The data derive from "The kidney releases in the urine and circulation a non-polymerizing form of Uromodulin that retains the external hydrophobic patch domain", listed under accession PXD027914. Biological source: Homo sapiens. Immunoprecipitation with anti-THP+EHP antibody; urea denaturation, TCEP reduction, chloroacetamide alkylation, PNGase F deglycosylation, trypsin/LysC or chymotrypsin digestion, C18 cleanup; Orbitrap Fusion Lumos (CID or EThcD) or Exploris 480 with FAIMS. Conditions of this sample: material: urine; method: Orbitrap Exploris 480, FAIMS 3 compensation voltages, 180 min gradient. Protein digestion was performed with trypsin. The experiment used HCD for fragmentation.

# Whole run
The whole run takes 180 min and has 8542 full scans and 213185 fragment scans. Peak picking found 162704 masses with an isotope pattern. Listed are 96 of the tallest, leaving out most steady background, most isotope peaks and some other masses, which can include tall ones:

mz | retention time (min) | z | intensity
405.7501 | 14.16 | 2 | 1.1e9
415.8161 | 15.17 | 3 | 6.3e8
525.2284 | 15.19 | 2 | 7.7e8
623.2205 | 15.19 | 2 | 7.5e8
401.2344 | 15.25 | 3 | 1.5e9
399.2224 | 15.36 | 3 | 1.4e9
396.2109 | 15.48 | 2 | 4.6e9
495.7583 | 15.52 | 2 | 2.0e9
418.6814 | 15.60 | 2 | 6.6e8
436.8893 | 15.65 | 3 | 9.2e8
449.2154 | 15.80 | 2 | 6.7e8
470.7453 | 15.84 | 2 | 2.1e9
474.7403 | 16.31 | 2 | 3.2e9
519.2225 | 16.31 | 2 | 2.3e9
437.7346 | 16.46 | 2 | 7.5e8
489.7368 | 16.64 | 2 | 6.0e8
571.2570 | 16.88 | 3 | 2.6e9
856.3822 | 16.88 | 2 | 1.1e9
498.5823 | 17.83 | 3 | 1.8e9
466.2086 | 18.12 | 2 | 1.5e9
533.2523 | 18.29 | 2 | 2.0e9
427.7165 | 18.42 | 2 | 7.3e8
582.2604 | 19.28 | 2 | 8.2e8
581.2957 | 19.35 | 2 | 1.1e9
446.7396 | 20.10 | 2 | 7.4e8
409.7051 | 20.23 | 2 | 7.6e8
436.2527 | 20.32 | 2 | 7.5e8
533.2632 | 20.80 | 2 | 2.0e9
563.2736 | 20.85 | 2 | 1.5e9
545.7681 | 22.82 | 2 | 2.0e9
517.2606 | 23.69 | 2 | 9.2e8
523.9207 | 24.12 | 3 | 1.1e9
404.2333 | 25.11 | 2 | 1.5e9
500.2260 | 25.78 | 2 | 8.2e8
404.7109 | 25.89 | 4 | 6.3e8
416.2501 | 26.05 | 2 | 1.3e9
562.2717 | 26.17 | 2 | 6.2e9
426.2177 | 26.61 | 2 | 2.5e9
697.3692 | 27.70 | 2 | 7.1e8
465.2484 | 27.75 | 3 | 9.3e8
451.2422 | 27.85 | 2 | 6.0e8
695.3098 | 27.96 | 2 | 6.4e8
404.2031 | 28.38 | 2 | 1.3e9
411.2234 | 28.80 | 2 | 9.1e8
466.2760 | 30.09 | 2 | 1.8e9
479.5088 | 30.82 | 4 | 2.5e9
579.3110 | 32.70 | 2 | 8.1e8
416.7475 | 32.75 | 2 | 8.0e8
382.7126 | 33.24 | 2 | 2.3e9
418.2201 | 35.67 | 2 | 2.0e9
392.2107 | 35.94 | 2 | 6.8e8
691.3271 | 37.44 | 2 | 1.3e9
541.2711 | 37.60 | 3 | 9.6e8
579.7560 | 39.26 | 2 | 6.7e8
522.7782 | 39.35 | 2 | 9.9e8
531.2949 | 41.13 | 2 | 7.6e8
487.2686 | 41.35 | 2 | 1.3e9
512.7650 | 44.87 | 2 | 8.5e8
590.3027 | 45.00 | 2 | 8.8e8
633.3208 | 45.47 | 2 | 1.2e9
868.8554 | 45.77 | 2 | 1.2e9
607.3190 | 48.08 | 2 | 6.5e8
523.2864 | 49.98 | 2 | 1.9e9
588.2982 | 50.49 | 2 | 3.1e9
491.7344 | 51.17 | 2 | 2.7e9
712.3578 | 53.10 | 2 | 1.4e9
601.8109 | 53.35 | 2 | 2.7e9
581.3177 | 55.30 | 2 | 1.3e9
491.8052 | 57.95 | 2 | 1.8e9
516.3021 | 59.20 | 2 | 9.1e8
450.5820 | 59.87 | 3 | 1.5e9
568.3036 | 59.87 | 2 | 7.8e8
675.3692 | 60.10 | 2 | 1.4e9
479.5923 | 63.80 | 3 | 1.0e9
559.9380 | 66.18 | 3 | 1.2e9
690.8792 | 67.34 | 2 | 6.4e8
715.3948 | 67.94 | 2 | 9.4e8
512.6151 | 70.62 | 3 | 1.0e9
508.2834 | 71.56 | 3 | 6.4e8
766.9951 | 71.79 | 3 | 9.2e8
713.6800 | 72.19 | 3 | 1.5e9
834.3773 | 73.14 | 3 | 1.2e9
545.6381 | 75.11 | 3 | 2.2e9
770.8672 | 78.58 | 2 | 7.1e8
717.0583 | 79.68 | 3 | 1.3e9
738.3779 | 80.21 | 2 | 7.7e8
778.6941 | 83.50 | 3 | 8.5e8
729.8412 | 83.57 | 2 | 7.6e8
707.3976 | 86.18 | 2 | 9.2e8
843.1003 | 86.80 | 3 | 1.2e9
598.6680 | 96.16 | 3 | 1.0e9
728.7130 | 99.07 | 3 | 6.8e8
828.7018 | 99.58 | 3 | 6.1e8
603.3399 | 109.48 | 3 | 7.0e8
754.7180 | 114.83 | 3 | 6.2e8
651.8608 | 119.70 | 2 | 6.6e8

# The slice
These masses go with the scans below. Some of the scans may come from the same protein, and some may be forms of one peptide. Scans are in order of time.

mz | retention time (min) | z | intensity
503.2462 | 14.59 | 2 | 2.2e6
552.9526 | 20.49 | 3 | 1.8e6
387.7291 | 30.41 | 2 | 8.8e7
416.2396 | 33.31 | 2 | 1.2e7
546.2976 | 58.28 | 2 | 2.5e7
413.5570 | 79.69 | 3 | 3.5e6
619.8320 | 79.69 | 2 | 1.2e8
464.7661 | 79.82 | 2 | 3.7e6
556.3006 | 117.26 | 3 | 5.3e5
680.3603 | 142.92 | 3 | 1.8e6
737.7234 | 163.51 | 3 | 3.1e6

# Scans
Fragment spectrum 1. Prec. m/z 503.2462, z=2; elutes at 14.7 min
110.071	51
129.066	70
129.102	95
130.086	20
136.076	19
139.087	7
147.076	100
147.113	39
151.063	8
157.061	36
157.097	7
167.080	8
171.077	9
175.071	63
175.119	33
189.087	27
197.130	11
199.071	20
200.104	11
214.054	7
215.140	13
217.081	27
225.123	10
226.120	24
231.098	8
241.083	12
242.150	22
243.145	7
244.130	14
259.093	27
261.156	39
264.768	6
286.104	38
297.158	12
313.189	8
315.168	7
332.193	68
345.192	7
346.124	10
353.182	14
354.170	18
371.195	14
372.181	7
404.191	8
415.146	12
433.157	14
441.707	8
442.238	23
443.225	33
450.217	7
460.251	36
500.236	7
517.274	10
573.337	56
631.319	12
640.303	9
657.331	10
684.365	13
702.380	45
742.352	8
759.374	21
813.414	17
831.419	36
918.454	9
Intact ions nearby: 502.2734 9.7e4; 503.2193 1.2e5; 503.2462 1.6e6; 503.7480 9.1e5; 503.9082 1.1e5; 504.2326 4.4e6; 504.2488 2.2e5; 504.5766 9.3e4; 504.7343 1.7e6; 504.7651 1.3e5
Peptide call: SSEELQANK (prob. 0.99)
Source protein: Immunoglobulin lambda constant 2 (IGLC2, P0DOY2) (or a close relative)
Matched peaks: 147.113 is y1, 261.156 is y2, 332.193 is y3, 460.251 is y4, 573.337 is y5, 702.380 is y6, 831.419 is y7, 918.454 is y8, 175.071 is b2, 433.157 is b4, 129.102 is y1-H2O, 130.086 is y1-NH3, 243.145 is y2-H2O, 244.130 is y2-NH3, 315.168 is y3-NH3, 442.238 is y4-H2O, 443.225 is y4-NH3, 684.365 is y6-H2O, 813.414 is y7-H2O, 157.061 is b2-H2O, 286.104 is b3-H2O, 415.146 is b4-H2O, 147.076 is a2, 189.087 is internal SE-CO, 199.071 is internal SE-H2O, 200.104 is internal QA, 217.081 is internal SE, 231.098 is internal EE-CO, 241.083 is internal EE-H2O, 242.150 is internal LQ, 259.093 is internal EE, 313.189 is internal LQA, 346.124 is internal SEE, 353.182 is internal ELQ-H2O, 371.195 is internal ELQ, 500.236 is internal EELQ

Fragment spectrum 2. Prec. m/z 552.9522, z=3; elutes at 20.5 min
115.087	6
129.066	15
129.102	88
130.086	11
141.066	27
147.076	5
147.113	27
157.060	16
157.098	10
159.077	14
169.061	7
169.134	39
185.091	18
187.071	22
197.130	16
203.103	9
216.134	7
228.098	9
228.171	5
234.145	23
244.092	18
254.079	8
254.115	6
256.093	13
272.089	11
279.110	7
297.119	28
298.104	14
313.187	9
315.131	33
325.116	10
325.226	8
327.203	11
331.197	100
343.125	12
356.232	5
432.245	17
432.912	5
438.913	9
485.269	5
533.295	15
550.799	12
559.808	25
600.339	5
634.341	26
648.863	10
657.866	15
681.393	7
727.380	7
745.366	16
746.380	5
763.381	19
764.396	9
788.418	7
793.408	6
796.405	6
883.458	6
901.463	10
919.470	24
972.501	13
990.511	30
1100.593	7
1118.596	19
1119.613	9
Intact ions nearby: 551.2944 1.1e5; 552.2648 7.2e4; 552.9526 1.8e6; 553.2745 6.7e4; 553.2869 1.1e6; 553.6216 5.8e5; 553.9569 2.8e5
Peptide call: ADSS[Dehydrated]PVKAGVETTTPSK (prob. 0.45); alternatively ADS[Dehydrated]SPVKAGVETTTPSK (prob. 0.30); alternatively AD[Dehydrated]SSPVKAGVETTTPSK (prob. 0.10)
The site of the modification is ambiguous.
Source protein: Immunoglobulin lambda constant 2 (IGLC2, P0DOY2) (or a close relative)
Matched peaks, assuming the first: 147.113 is y1, 234.145 is y2, 331.197 is y3, 432.245 is y4, 533.295 is y5, 634.341 is y6, 763.381 is y7, 919.470 is y9, 990.511 is y10, 1118.596 is y11, 559.808 is y11++, 657.866 is y13++, 793.408 is y16++, 187.071 is b2, 343.125 is b4, 129.102 is y1-H2O, 130.086 is y1-NH3, 216.134 is y2-H2O, 313.187 is y3-H2O, 157.098 is y3-H2O++, 745.366 is y7-H2O, 901.463 is y9-H2O, 972.501 is y10-H2O, 1100.593 is y11-H2O, 550.799 is y11-H2O++, 600.339 is y12-H2O++, 648.863 is y13-H2O++, 727.380 is y15-NH3++, 169.061 is b2-H2O, 256.093 is b3-H2O, 325.116 is b4-H2O, 159.077 is a2, 315.131 is a4, 129.066 is internal AG, 157.060 is internal SS[Dehydrated], 169.134 is internal PV-CO, 185.091 is internal PS, 197.130 is internal PV, 203.103 is internal TT, 228.171 is internal VK, 254.079 is internal DSS[Dehydrated]-H2O, 254.115 is internal SS[Dehydrated]P, 272.089 is internal DSS[Dehydrated], 325.226 is internal PVK, 356.232 is internal VKAG

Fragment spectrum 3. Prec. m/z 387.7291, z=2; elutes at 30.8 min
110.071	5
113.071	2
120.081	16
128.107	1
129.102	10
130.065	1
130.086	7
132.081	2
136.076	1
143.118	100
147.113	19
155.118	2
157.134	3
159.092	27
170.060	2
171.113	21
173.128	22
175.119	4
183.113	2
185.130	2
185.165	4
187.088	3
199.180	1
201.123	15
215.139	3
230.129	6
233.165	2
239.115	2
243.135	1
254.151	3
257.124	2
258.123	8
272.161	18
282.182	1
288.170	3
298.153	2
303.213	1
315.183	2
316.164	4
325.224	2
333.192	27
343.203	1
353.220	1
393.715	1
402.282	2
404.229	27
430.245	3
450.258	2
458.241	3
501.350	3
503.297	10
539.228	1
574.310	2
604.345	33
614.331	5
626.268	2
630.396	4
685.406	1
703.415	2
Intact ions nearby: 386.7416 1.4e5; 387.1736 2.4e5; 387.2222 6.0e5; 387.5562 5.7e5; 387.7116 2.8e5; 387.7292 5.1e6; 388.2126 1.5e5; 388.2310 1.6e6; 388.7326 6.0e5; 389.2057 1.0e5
Peptide call: AVTVAWK (prob. 0.99)
Source protein: Immunoglobulin lambda constant 2 (IGLC2, P0DOY2) (or a close relative)
Matched peaks: 147.113 is y1, 333.192 is y2, 404.229 is y3, 503.297 is y4, 604.345 is y5, 703.415 is y6, 171.113 is b2, 272.161 is b3, 129.102 is y1-H2O, 130.086 is y1-NH3, 315.183 is y2-H2O, 316.164 is y2-NH3, 685.406 is y6-H2O, 343.203 is y6-H2O++, 254.151 is b3-H2O, 353.220 is b4-H2O, 143.118 is a2, 173.128 is internal VT-CO, 183.113 is internal VT-H2O, 201.123 is internal VT, 230.129 is internal AW-CO, 258.123 is internal AW, 458.241 is internal TVAW, 159.092 is Imm-W

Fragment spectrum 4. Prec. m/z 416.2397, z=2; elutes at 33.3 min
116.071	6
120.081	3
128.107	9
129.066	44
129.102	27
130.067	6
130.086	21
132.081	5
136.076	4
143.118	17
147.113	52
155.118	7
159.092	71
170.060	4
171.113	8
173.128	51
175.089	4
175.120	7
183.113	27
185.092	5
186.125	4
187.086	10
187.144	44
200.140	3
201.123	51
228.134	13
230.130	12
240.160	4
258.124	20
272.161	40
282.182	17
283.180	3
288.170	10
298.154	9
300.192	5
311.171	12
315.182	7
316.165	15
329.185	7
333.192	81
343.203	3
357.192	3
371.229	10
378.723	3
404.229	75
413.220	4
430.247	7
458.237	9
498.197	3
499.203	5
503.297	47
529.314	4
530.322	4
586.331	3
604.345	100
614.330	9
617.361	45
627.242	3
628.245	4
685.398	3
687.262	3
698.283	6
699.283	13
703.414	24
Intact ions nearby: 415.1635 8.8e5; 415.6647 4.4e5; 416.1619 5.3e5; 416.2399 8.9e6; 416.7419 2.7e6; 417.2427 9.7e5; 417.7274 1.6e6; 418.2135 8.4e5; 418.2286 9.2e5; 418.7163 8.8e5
Relative to scan 3, this peptide measures about 57.02 Da heavier. The peaks in common include scan 3's y1, y2, y3, y4, y5 and y6. Moved by the same mass: that scan's b2 to 228.134 (b3 here), b3 to 329.185 (b4 here).
Peptide call: GAVTVAWK (prob. 0.99)
Source protein: Immunoglobulin lambda constant 2 (IGLC2, P0DOY2) (or a close relative)
Matched peaks: 147.113 is y1, 333.192 is y2, 404.229 is y3, 503.297 is y4, 604.345 is y5, 703.414 is y6, 129.066 is b2, 228.134 is b3, 329.185 is b4, 129.102 is y1-H2O, 130.086 is y1-NH3, 315.182 is y2-H2O, 316.165 is y2-NH3, 586.331 is y5-H2O, 685.398 is y6-H2O, 343.203 is y6-H2O++, 378.723 is y7-H2O++, 311.171 is b4-H2O, 200.140 is a3, 143.118 is internal AV-CO, 171.113 is internal AV, 173.128 is internal VT-CO, 183.113 is internal VT-H2O, 201.123 is internal VT, 230.130 is internal AW-CO, 258.124 is internal AW, 272.161 is internal AVT, 282.182 is internal VTV-H2O, 300.192 is internal VTV, 357.192 is internal VAW, 371.229 is internal AVTV, 458.237 is internal TVAW, 159.092 is Imm-W, 130.067 is b2 13C

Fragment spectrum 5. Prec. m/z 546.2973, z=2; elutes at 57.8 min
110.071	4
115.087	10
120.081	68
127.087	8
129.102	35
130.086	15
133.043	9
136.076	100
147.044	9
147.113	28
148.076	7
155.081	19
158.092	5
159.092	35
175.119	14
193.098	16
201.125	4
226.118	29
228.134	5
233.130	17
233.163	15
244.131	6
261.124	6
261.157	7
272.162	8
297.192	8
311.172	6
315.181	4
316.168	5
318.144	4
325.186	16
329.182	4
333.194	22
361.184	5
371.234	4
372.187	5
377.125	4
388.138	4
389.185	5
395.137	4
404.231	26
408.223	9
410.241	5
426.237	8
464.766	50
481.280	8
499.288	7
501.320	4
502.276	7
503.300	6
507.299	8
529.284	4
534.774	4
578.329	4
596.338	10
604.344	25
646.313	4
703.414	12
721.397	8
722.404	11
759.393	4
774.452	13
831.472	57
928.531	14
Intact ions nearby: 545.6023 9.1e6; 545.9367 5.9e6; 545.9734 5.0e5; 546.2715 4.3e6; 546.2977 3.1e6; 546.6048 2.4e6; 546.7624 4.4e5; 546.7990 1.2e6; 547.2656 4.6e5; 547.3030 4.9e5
Against scan 4, this peptide measures about 260.12 Da heavier. Recurring here: scan 4's y1, y2, y3, y4, y5 and y6. Moved by the same mass: that scan's b2 to 389.185 (b4 here).
Peptide call: YPGAVTVAWK (prob. 0.99)
Source protein: Immunoglobulin lambda constant 2 (IGLC2, P0DOY2) (or a close relative)
Matched peaks: 147.113 is y1, 333.194 is y2, 404.231 is y3, 503.300 is y4, 604.344 is y5, 703.414 is y6, 774.452 is y7, 831.472 is y8, 928.531 is y9, 464.766 is y9++, 261.124 is b2, 318.144 is b3, 389.185 is b4, 759.393 is b8, 129.102 is y1-H2O, 130.086 is y1-NH3, 315.181 is y2-H2O, 316.168 is y2-NH3, 233.130 is a2, 361.184 is a4, 127.087 is internal PG-CO, 155.081 is internal PG, 201.125 is internal VT, 226.118 is internal PGA, 228.134 is internal GAV, 272.162 is internal AVT, 325.186 is internal PGAV, 329.182 is internal GAVT, 426.237 is internal PGAVT, 136.076 is Imm-Y, 159.092 is Imm-W

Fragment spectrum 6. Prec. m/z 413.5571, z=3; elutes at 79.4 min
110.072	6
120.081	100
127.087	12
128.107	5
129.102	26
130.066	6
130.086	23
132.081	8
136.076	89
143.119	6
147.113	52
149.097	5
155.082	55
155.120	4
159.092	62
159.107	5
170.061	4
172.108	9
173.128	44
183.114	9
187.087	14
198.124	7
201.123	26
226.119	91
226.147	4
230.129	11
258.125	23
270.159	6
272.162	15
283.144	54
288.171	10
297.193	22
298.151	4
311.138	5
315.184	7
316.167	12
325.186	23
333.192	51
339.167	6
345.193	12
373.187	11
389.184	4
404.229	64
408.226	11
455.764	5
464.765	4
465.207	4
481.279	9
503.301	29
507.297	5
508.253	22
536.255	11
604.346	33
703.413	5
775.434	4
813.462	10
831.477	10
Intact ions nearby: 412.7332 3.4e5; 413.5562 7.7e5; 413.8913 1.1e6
Relative to scan 5, the neutral mass is about 147.07 Da heavier. Shared peaks include scan 5's y1, y2, y3, y4, y5, y6, y8 and y9++. Shifted by that mass: that scan's b3 to 465.207 (b4 here), b4 to 536.255 (b5 here).
Peptide call: FYPGAVTVAWK (prob. 0.99)
Source protein: Immunoglobulin lambda constant 2 (IGLC2, P0DOY2) (or a close relative)
Matched peaks: 147.113 is y1, 333.192 is y2, 404.229 is y3, 503.301 is y4, 604.346 is y5, 703.413 is y6, 831.477 is y8, 464.765 is y9++, 311.138 is b2, 465.207 is b4, 536.255 is b5, 129.102 is y1-H2O, 130.086 is y1-NH3, 315.184 is y2-H2O, 316.167 is y2-NH3, 813.462 is y8-H2O, 455.764 is y9-H2O++, 283.144 is a2, 508.253 is a5, 127.087 is internal PG-CO, 155.082 is internal PG, 173.128 is internal VT-CO, 183.114 is internal VT-H2O, 201.123 is internal VT, 226.119 is internal PGA, 230.129 is internal AW-CO, 258.125 is internal AW, 272.162 is internal AVT, 325.186 is internal PGAV, 389.184 is internal YPGA, 120.081 is Imm-F, 136.076 is Imm-Y, 159.092 is Imm-W

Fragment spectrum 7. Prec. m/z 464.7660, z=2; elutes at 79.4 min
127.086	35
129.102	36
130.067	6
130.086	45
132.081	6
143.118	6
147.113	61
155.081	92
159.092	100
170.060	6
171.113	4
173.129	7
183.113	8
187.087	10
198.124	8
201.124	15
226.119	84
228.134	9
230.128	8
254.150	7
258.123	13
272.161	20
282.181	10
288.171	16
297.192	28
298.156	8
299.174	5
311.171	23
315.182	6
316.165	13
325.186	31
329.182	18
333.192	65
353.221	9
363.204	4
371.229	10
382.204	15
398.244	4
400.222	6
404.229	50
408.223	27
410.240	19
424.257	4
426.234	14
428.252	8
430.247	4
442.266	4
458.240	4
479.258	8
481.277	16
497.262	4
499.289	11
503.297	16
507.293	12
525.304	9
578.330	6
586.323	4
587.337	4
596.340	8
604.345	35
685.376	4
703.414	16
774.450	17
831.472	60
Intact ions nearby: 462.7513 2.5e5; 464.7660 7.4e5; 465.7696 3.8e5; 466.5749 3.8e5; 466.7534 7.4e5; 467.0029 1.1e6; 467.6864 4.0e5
Against scan 4, this peptide measures about 97.05 Da heavier. The peaks in common include scan 4's y1, y2, y3, y4, y5 and y6. Shifted by that mass: scan 4's b2 to 226.119 (b3 here), b3 to 325.186 (b4 here), b4 to 426.234 (b5 here).
Peptide call: PGAVTVAWK (prob. 0.99)
Source protein: Immunoglobulin lambda constant 2 (IGLC2, P0DOY2) (or a close relative)
Matched peaks: 147.113 is y1, 333.192 is y2, 404.229 is y3, 503.297 is y4, 604.345 is y5, 703.414 is y6, 774.450 is y7, 831.472 is y8, 155.081 is b2, 226.119 is b3, 325.186 is b4, 426.234 is b5, 525.304 is b6, 596.340 is b7, 129.102 is y1-H2O, 130.086 is y1-NH3, 315.182 is y2-H2O, 316.165 is y2-NH3, 408.223 is b5-H2O, 507.293 is b6-H2O, 578.330 is b7-H2O, 127.086 is a2, 198.124 is a3, 297.192 is a4, 143.118 is internal AV-CO, 171.113 is internal AV, 173.129 is internal VT-CO, 183.113 is internal VT-H2O, 201.124 is internal VT, 228.134 is internal GAV, 230.128 is internal AW-CO, 254.150 is internal AVT-H2O, 258.123 is internal AW, 272.161 is internal AVT, 329.182 is internal GAVT, 371.229 is internal AVTV, 458.240 is internal TVAW, 159.092 is Imm-W

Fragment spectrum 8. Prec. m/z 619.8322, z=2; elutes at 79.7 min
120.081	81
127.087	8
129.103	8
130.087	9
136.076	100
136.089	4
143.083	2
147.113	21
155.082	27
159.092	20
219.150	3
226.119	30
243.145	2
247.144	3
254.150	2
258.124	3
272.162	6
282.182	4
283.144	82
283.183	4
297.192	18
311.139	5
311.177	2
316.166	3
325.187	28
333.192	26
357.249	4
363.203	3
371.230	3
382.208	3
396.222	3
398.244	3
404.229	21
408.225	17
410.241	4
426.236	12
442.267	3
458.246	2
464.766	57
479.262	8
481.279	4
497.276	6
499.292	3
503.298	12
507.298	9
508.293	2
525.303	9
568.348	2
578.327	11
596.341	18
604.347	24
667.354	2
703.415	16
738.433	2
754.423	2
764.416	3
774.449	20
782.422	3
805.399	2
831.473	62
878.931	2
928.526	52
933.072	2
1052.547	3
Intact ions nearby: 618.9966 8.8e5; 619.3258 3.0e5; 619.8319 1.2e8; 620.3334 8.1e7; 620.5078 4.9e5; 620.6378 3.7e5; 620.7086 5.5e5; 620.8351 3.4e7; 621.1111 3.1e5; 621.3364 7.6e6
Same neutral mass as scan 6, at another charge and at about the same time. The peaks in common include scan 6's y1, y2, y3, y4, y5, y6, y8 and y9++.
Peptide call: FYPGAVTVAWK (prob. 0.99)
Source protein: Immunoglobulin lambda constant 2 (IGLC2, P0DOY2) (or a close relative)
Matched peaks: 147.113 is y1, 333.192 is y2, 404.229 is y3, 503.298 is y4, 604.347 is y5, 703.415 is y6, 774.449 is y7, 831.473 is y8, 928.526 is y9, 464.766 is y9++, 311.139 is b2, 129.103 is y1-H2O, 130.087 is y1-NH3, 316.166 is y2-NH3, 283.144 is a2, 127.087 is internal PG-CO, 155.082 is internal PG, 226.119 is internal PGA, 254.150 is internal AVT-H2O, 258.124 is internal AW, 272.162 is internal AVT, 325.187 is internal PGAV, 371.230 is internal AVTV, 426.236 is internal PGAVT, 525.303 is internal PGAVTV, 120.081 is Imm-F, 136.076 is Imm-Y, 159.092 is Imm-W

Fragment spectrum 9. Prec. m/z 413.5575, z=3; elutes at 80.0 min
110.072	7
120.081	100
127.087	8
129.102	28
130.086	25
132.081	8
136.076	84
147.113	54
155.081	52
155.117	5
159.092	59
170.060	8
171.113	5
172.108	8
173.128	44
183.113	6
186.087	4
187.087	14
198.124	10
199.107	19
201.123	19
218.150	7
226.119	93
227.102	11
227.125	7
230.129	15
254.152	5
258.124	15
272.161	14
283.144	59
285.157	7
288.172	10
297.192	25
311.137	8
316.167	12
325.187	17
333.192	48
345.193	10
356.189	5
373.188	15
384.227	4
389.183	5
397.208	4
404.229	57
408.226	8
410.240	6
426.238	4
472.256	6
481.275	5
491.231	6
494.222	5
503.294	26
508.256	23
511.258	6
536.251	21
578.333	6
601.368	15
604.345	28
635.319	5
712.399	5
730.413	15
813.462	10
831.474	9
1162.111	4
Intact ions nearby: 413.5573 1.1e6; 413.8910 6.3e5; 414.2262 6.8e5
Same neutral mass as scan 8, in a different charge state and at about the same time. The peaks in common include that scan's b2, y1, y2, y3, y4, y5 and y8.
Peptide call: FYPGAVTVAWK (prob. 0.99)
Source protein: Immunoglobulin lambda constant 2 (IGLC2, P0DOY2) (or a close relative)
Matched peaks: 147.113 is y1, 333.192 is y2, 404.229 is y3, 503.294 is y4, 604.345 is y5, 831.474 is y8, 311.137 is b2, 536.251 is b5, 635.319 is b6, 129.102 is y1-H2O, 130.086 is y1-NH3, 316.167 is y2-NH3, 813.462 is y8-H2O, 283.144 is a2, 508.256 is a5, 127.087 is internal PG-CO, 155.081 is internal PG, 171.113 is internal AV, 173.128 is internal VT-CO, 183.113 is internal VT-H2O, 201.123 is internal VT, 226.119 is internal PGA, 230.129 is internal AW-CO, 254.152 is internal AVT-H2O, 258.124 is internal AW, 272.161 is internal AVT, 325.187 is internal PGAV, 389.183 is internal YPGA, 426.238 is internal PGAVT, 120.081 is Imm-F, 136.076 is Imm-Y, 159.092 is Imm-W

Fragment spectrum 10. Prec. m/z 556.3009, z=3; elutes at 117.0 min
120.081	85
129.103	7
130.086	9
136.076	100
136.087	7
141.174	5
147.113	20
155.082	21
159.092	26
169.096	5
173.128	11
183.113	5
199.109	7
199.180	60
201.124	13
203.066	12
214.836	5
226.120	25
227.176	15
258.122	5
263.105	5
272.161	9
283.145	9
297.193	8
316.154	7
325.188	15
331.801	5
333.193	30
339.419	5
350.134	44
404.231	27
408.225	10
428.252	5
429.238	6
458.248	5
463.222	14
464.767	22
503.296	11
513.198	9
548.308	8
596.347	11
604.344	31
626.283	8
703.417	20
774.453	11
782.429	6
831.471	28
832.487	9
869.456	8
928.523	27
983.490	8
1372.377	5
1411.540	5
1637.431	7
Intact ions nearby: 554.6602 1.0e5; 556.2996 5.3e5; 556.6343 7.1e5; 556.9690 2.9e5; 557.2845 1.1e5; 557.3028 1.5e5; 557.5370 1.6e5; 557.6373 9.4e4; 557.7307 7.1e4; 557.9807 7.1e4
Relative to scan 9, the neutral mass is about 428.23 Da heavier. The peaks in common include scan 9's y1, y2, y3, y4, y5 and y8.
Peptide call: LISDFYPGAVTVAWK (prob. 0.99)
Source protein: Immunoglobulin lambda constant 2 (IGLC2, P0DOY2) (or a close relative)
Matched peaks: 147.113 is y1, 333.193 is y2, 404.231 is y3, 503.296 is y4, 604.344 is y5, 703.417 is y6, 774.453 is y7, 831.471 is y8, 928.523 is y9, 464.767 is y9++, 227.176 is b2, 429.238 is b4, 129.103 is y1-H2O, 130.086 is y1-NH3, 199.180 is a2, 155.082 is internal PG, 173.128 is internal IS-CO, 183.113 is internal IS-H2O, 201.124 is internal IS, 203.066 is internal SD, 226.120 is internal PGA, 258.122 is internal AW, 263.105 is internal DF, 272.161 is internal AVT, 325.188 is internal PGAV, 350.134 is internal SDF, 463.222 is internal ISDF, 513.198 is internal SDFY, 120.081 is Imm-F, 136.076 is Imm-Y, 159.092 is Imm-W

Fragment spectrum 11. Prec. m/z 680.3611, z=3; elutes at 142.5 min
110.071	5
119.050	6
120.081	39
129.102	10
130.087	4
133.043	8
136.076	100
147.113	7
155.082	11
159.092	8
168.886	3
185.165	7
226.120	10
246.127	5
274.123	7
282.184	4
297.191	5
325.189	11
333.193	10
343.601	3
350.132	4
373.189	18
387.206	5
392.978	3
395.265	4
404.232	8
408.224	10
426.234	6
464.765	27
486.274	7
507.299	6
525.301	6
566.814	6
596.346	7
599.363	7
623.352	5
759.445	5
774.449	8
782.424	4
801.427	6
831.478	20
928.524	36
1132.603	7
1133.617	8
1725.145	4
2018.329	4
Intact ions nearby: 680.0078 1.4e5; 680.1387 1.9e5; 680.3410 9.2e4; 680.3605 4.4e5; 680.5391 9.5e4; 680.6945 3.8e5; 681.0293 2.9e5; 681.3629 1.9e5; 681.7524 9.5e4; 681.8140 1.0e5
Against scan 10, this peptide measures about 372.18 Da heavier. Shared peaks include scan 10's y1, y2, y3, y7, y8, y9 and y9++. Moved by the same mass: scan 10's b2 to 599.363 (b5 here), b4 to 801.427 (b7 here).
Peptide call: LVC[Carbamidomethyl]LISDFYPGAVTVAWK (prob. 0.98)
Source protein: Immunoglobulin lambda constant 2 (IGLC2, P0DOY2) (or a close relative)
Matched peaks: 147.113 is y1, 333.193 is y2, 404.232 is y3, 774.449 is y7, 831.478 is y8, 928.524 is y9, 464.765 is y9++, 373.189 is b3, 486.274 is b4, 599.363 is b5, 801.427 is b7, 129.102 is y1-H2O, 130.087 is y1-NH3, 387.206 is y3-NH3, 185.165 is a2, 155.082 is internal PG, 226.120 is internal PGA, 246.127 is internal C[Carbamidomethyl]L-CO, 274.123 is internal C[Carbamidomethyl]L, 325.189 is internal PGAV, 350.132 is internal SDF, 426.234 is internal PGAVT, 525.301 is internal PGAVTV, 120.081 is Imm-F, 133.043 is Imm-C(cam), 136.076 is Imm-Y, 159.092 is Imm-W

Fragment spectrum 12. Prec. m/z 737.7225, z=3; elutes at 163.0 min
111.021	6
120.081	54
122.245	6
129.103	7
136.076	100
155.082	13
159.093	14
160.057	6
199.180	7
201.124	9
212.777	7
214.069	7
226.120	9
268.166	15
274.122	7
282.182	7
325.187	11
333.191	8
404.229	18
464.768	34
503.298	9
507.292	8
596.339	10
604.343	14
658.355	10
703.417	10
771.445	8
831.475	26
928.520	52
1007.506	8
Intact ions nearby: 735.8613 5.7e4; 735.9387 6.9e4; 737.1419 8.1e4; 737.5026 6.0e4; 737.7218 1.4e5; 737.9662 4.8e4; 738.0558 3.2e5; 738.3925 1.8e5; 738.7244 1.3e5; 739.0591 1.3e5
Compared with scan 11, the neutral mass is about 172.08 Da heavier. Recurring here: scan 11's y2, y3, y8, y9 and y9++. Moved by the same mass: scan 11's b4 to 658.355 (b6 here), b5 to 771.445 (b7 here).
Peptide call: ATLVC[Carbamidomethyl]LISDFYPGAVTVAWK (prob. 0.90)
Source protein: Immunoglobulin lambda constant 2 (IGLC2, P0DOY2) (or a close relative)
Matched peaks: 333.191 is y2, 404.229 is y3, 503.298 is y4, 604.343 is y5, 703.417 is y6, 831.475 is y8, 928.520 is y9, 464.768 is y9++, 658.355 is b6, 771.445 is b7, 129.103 is y1-H2O, 155.082 is b2-H2O, 268.166 is b3-H2O, 201.124 is internal IS, 226.120 is internal PGA, 274.122 is internal C[Carbamidomethyl]L, 325.187 is internal PGAV, 120.081 is Imm-F, 136.076 is Imm-Y, 159.093 is Imm-W

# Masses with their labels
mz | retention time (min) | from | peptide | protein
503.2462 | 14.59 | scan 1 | SSEELQANK | IGLC2 (or a close relative)
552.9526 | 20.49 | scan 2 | ADSS[Dehydrated]PVKAGVETTTPSK (site uncertain) | IGLC2 (or a close relative)
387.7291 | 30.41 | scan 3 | AVTVAWK | IGLC2 (or a close relative)
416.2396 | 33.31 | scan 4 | GAVTVAWK | IGLC2 (or a close relative)
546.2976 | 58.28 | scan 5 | YPGAVTVAWK | IGLC2 (or a close relative)
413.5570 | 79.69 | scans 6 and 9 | FYPGAVTVAWK | IGLC2 (or a close relative)
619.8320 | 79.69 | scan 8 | FYPGAVTVAWK | IGLC2 (or a close relative)
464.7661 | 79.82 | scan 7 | PGAVTVAWK | IGLC2 (or a close relative)
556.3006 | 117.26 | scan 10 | LISDFYPGAVTVAWK | IGLC2 (or a close relative)
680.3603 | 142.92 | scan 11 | LVC[Carbamidomethyl]LISDFYPGAVTVAWK | IGLC2 (or a close relative)
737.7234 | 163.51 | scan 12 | ATLVC[Carbamidomethyl]LISDFYPGAVTVAWK | IGLC2 (or a close relative)

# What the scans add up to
- Scans 1, 2, 3, 4, 5, 6, 7, 8, 9, 10, 11 and 12: 10 peptides of Immunoglobulin lambda constant 2 (IGLC2, P0DOY2). These scans cover residues 15-60 of its 106 residues. Each could also come from a close relative.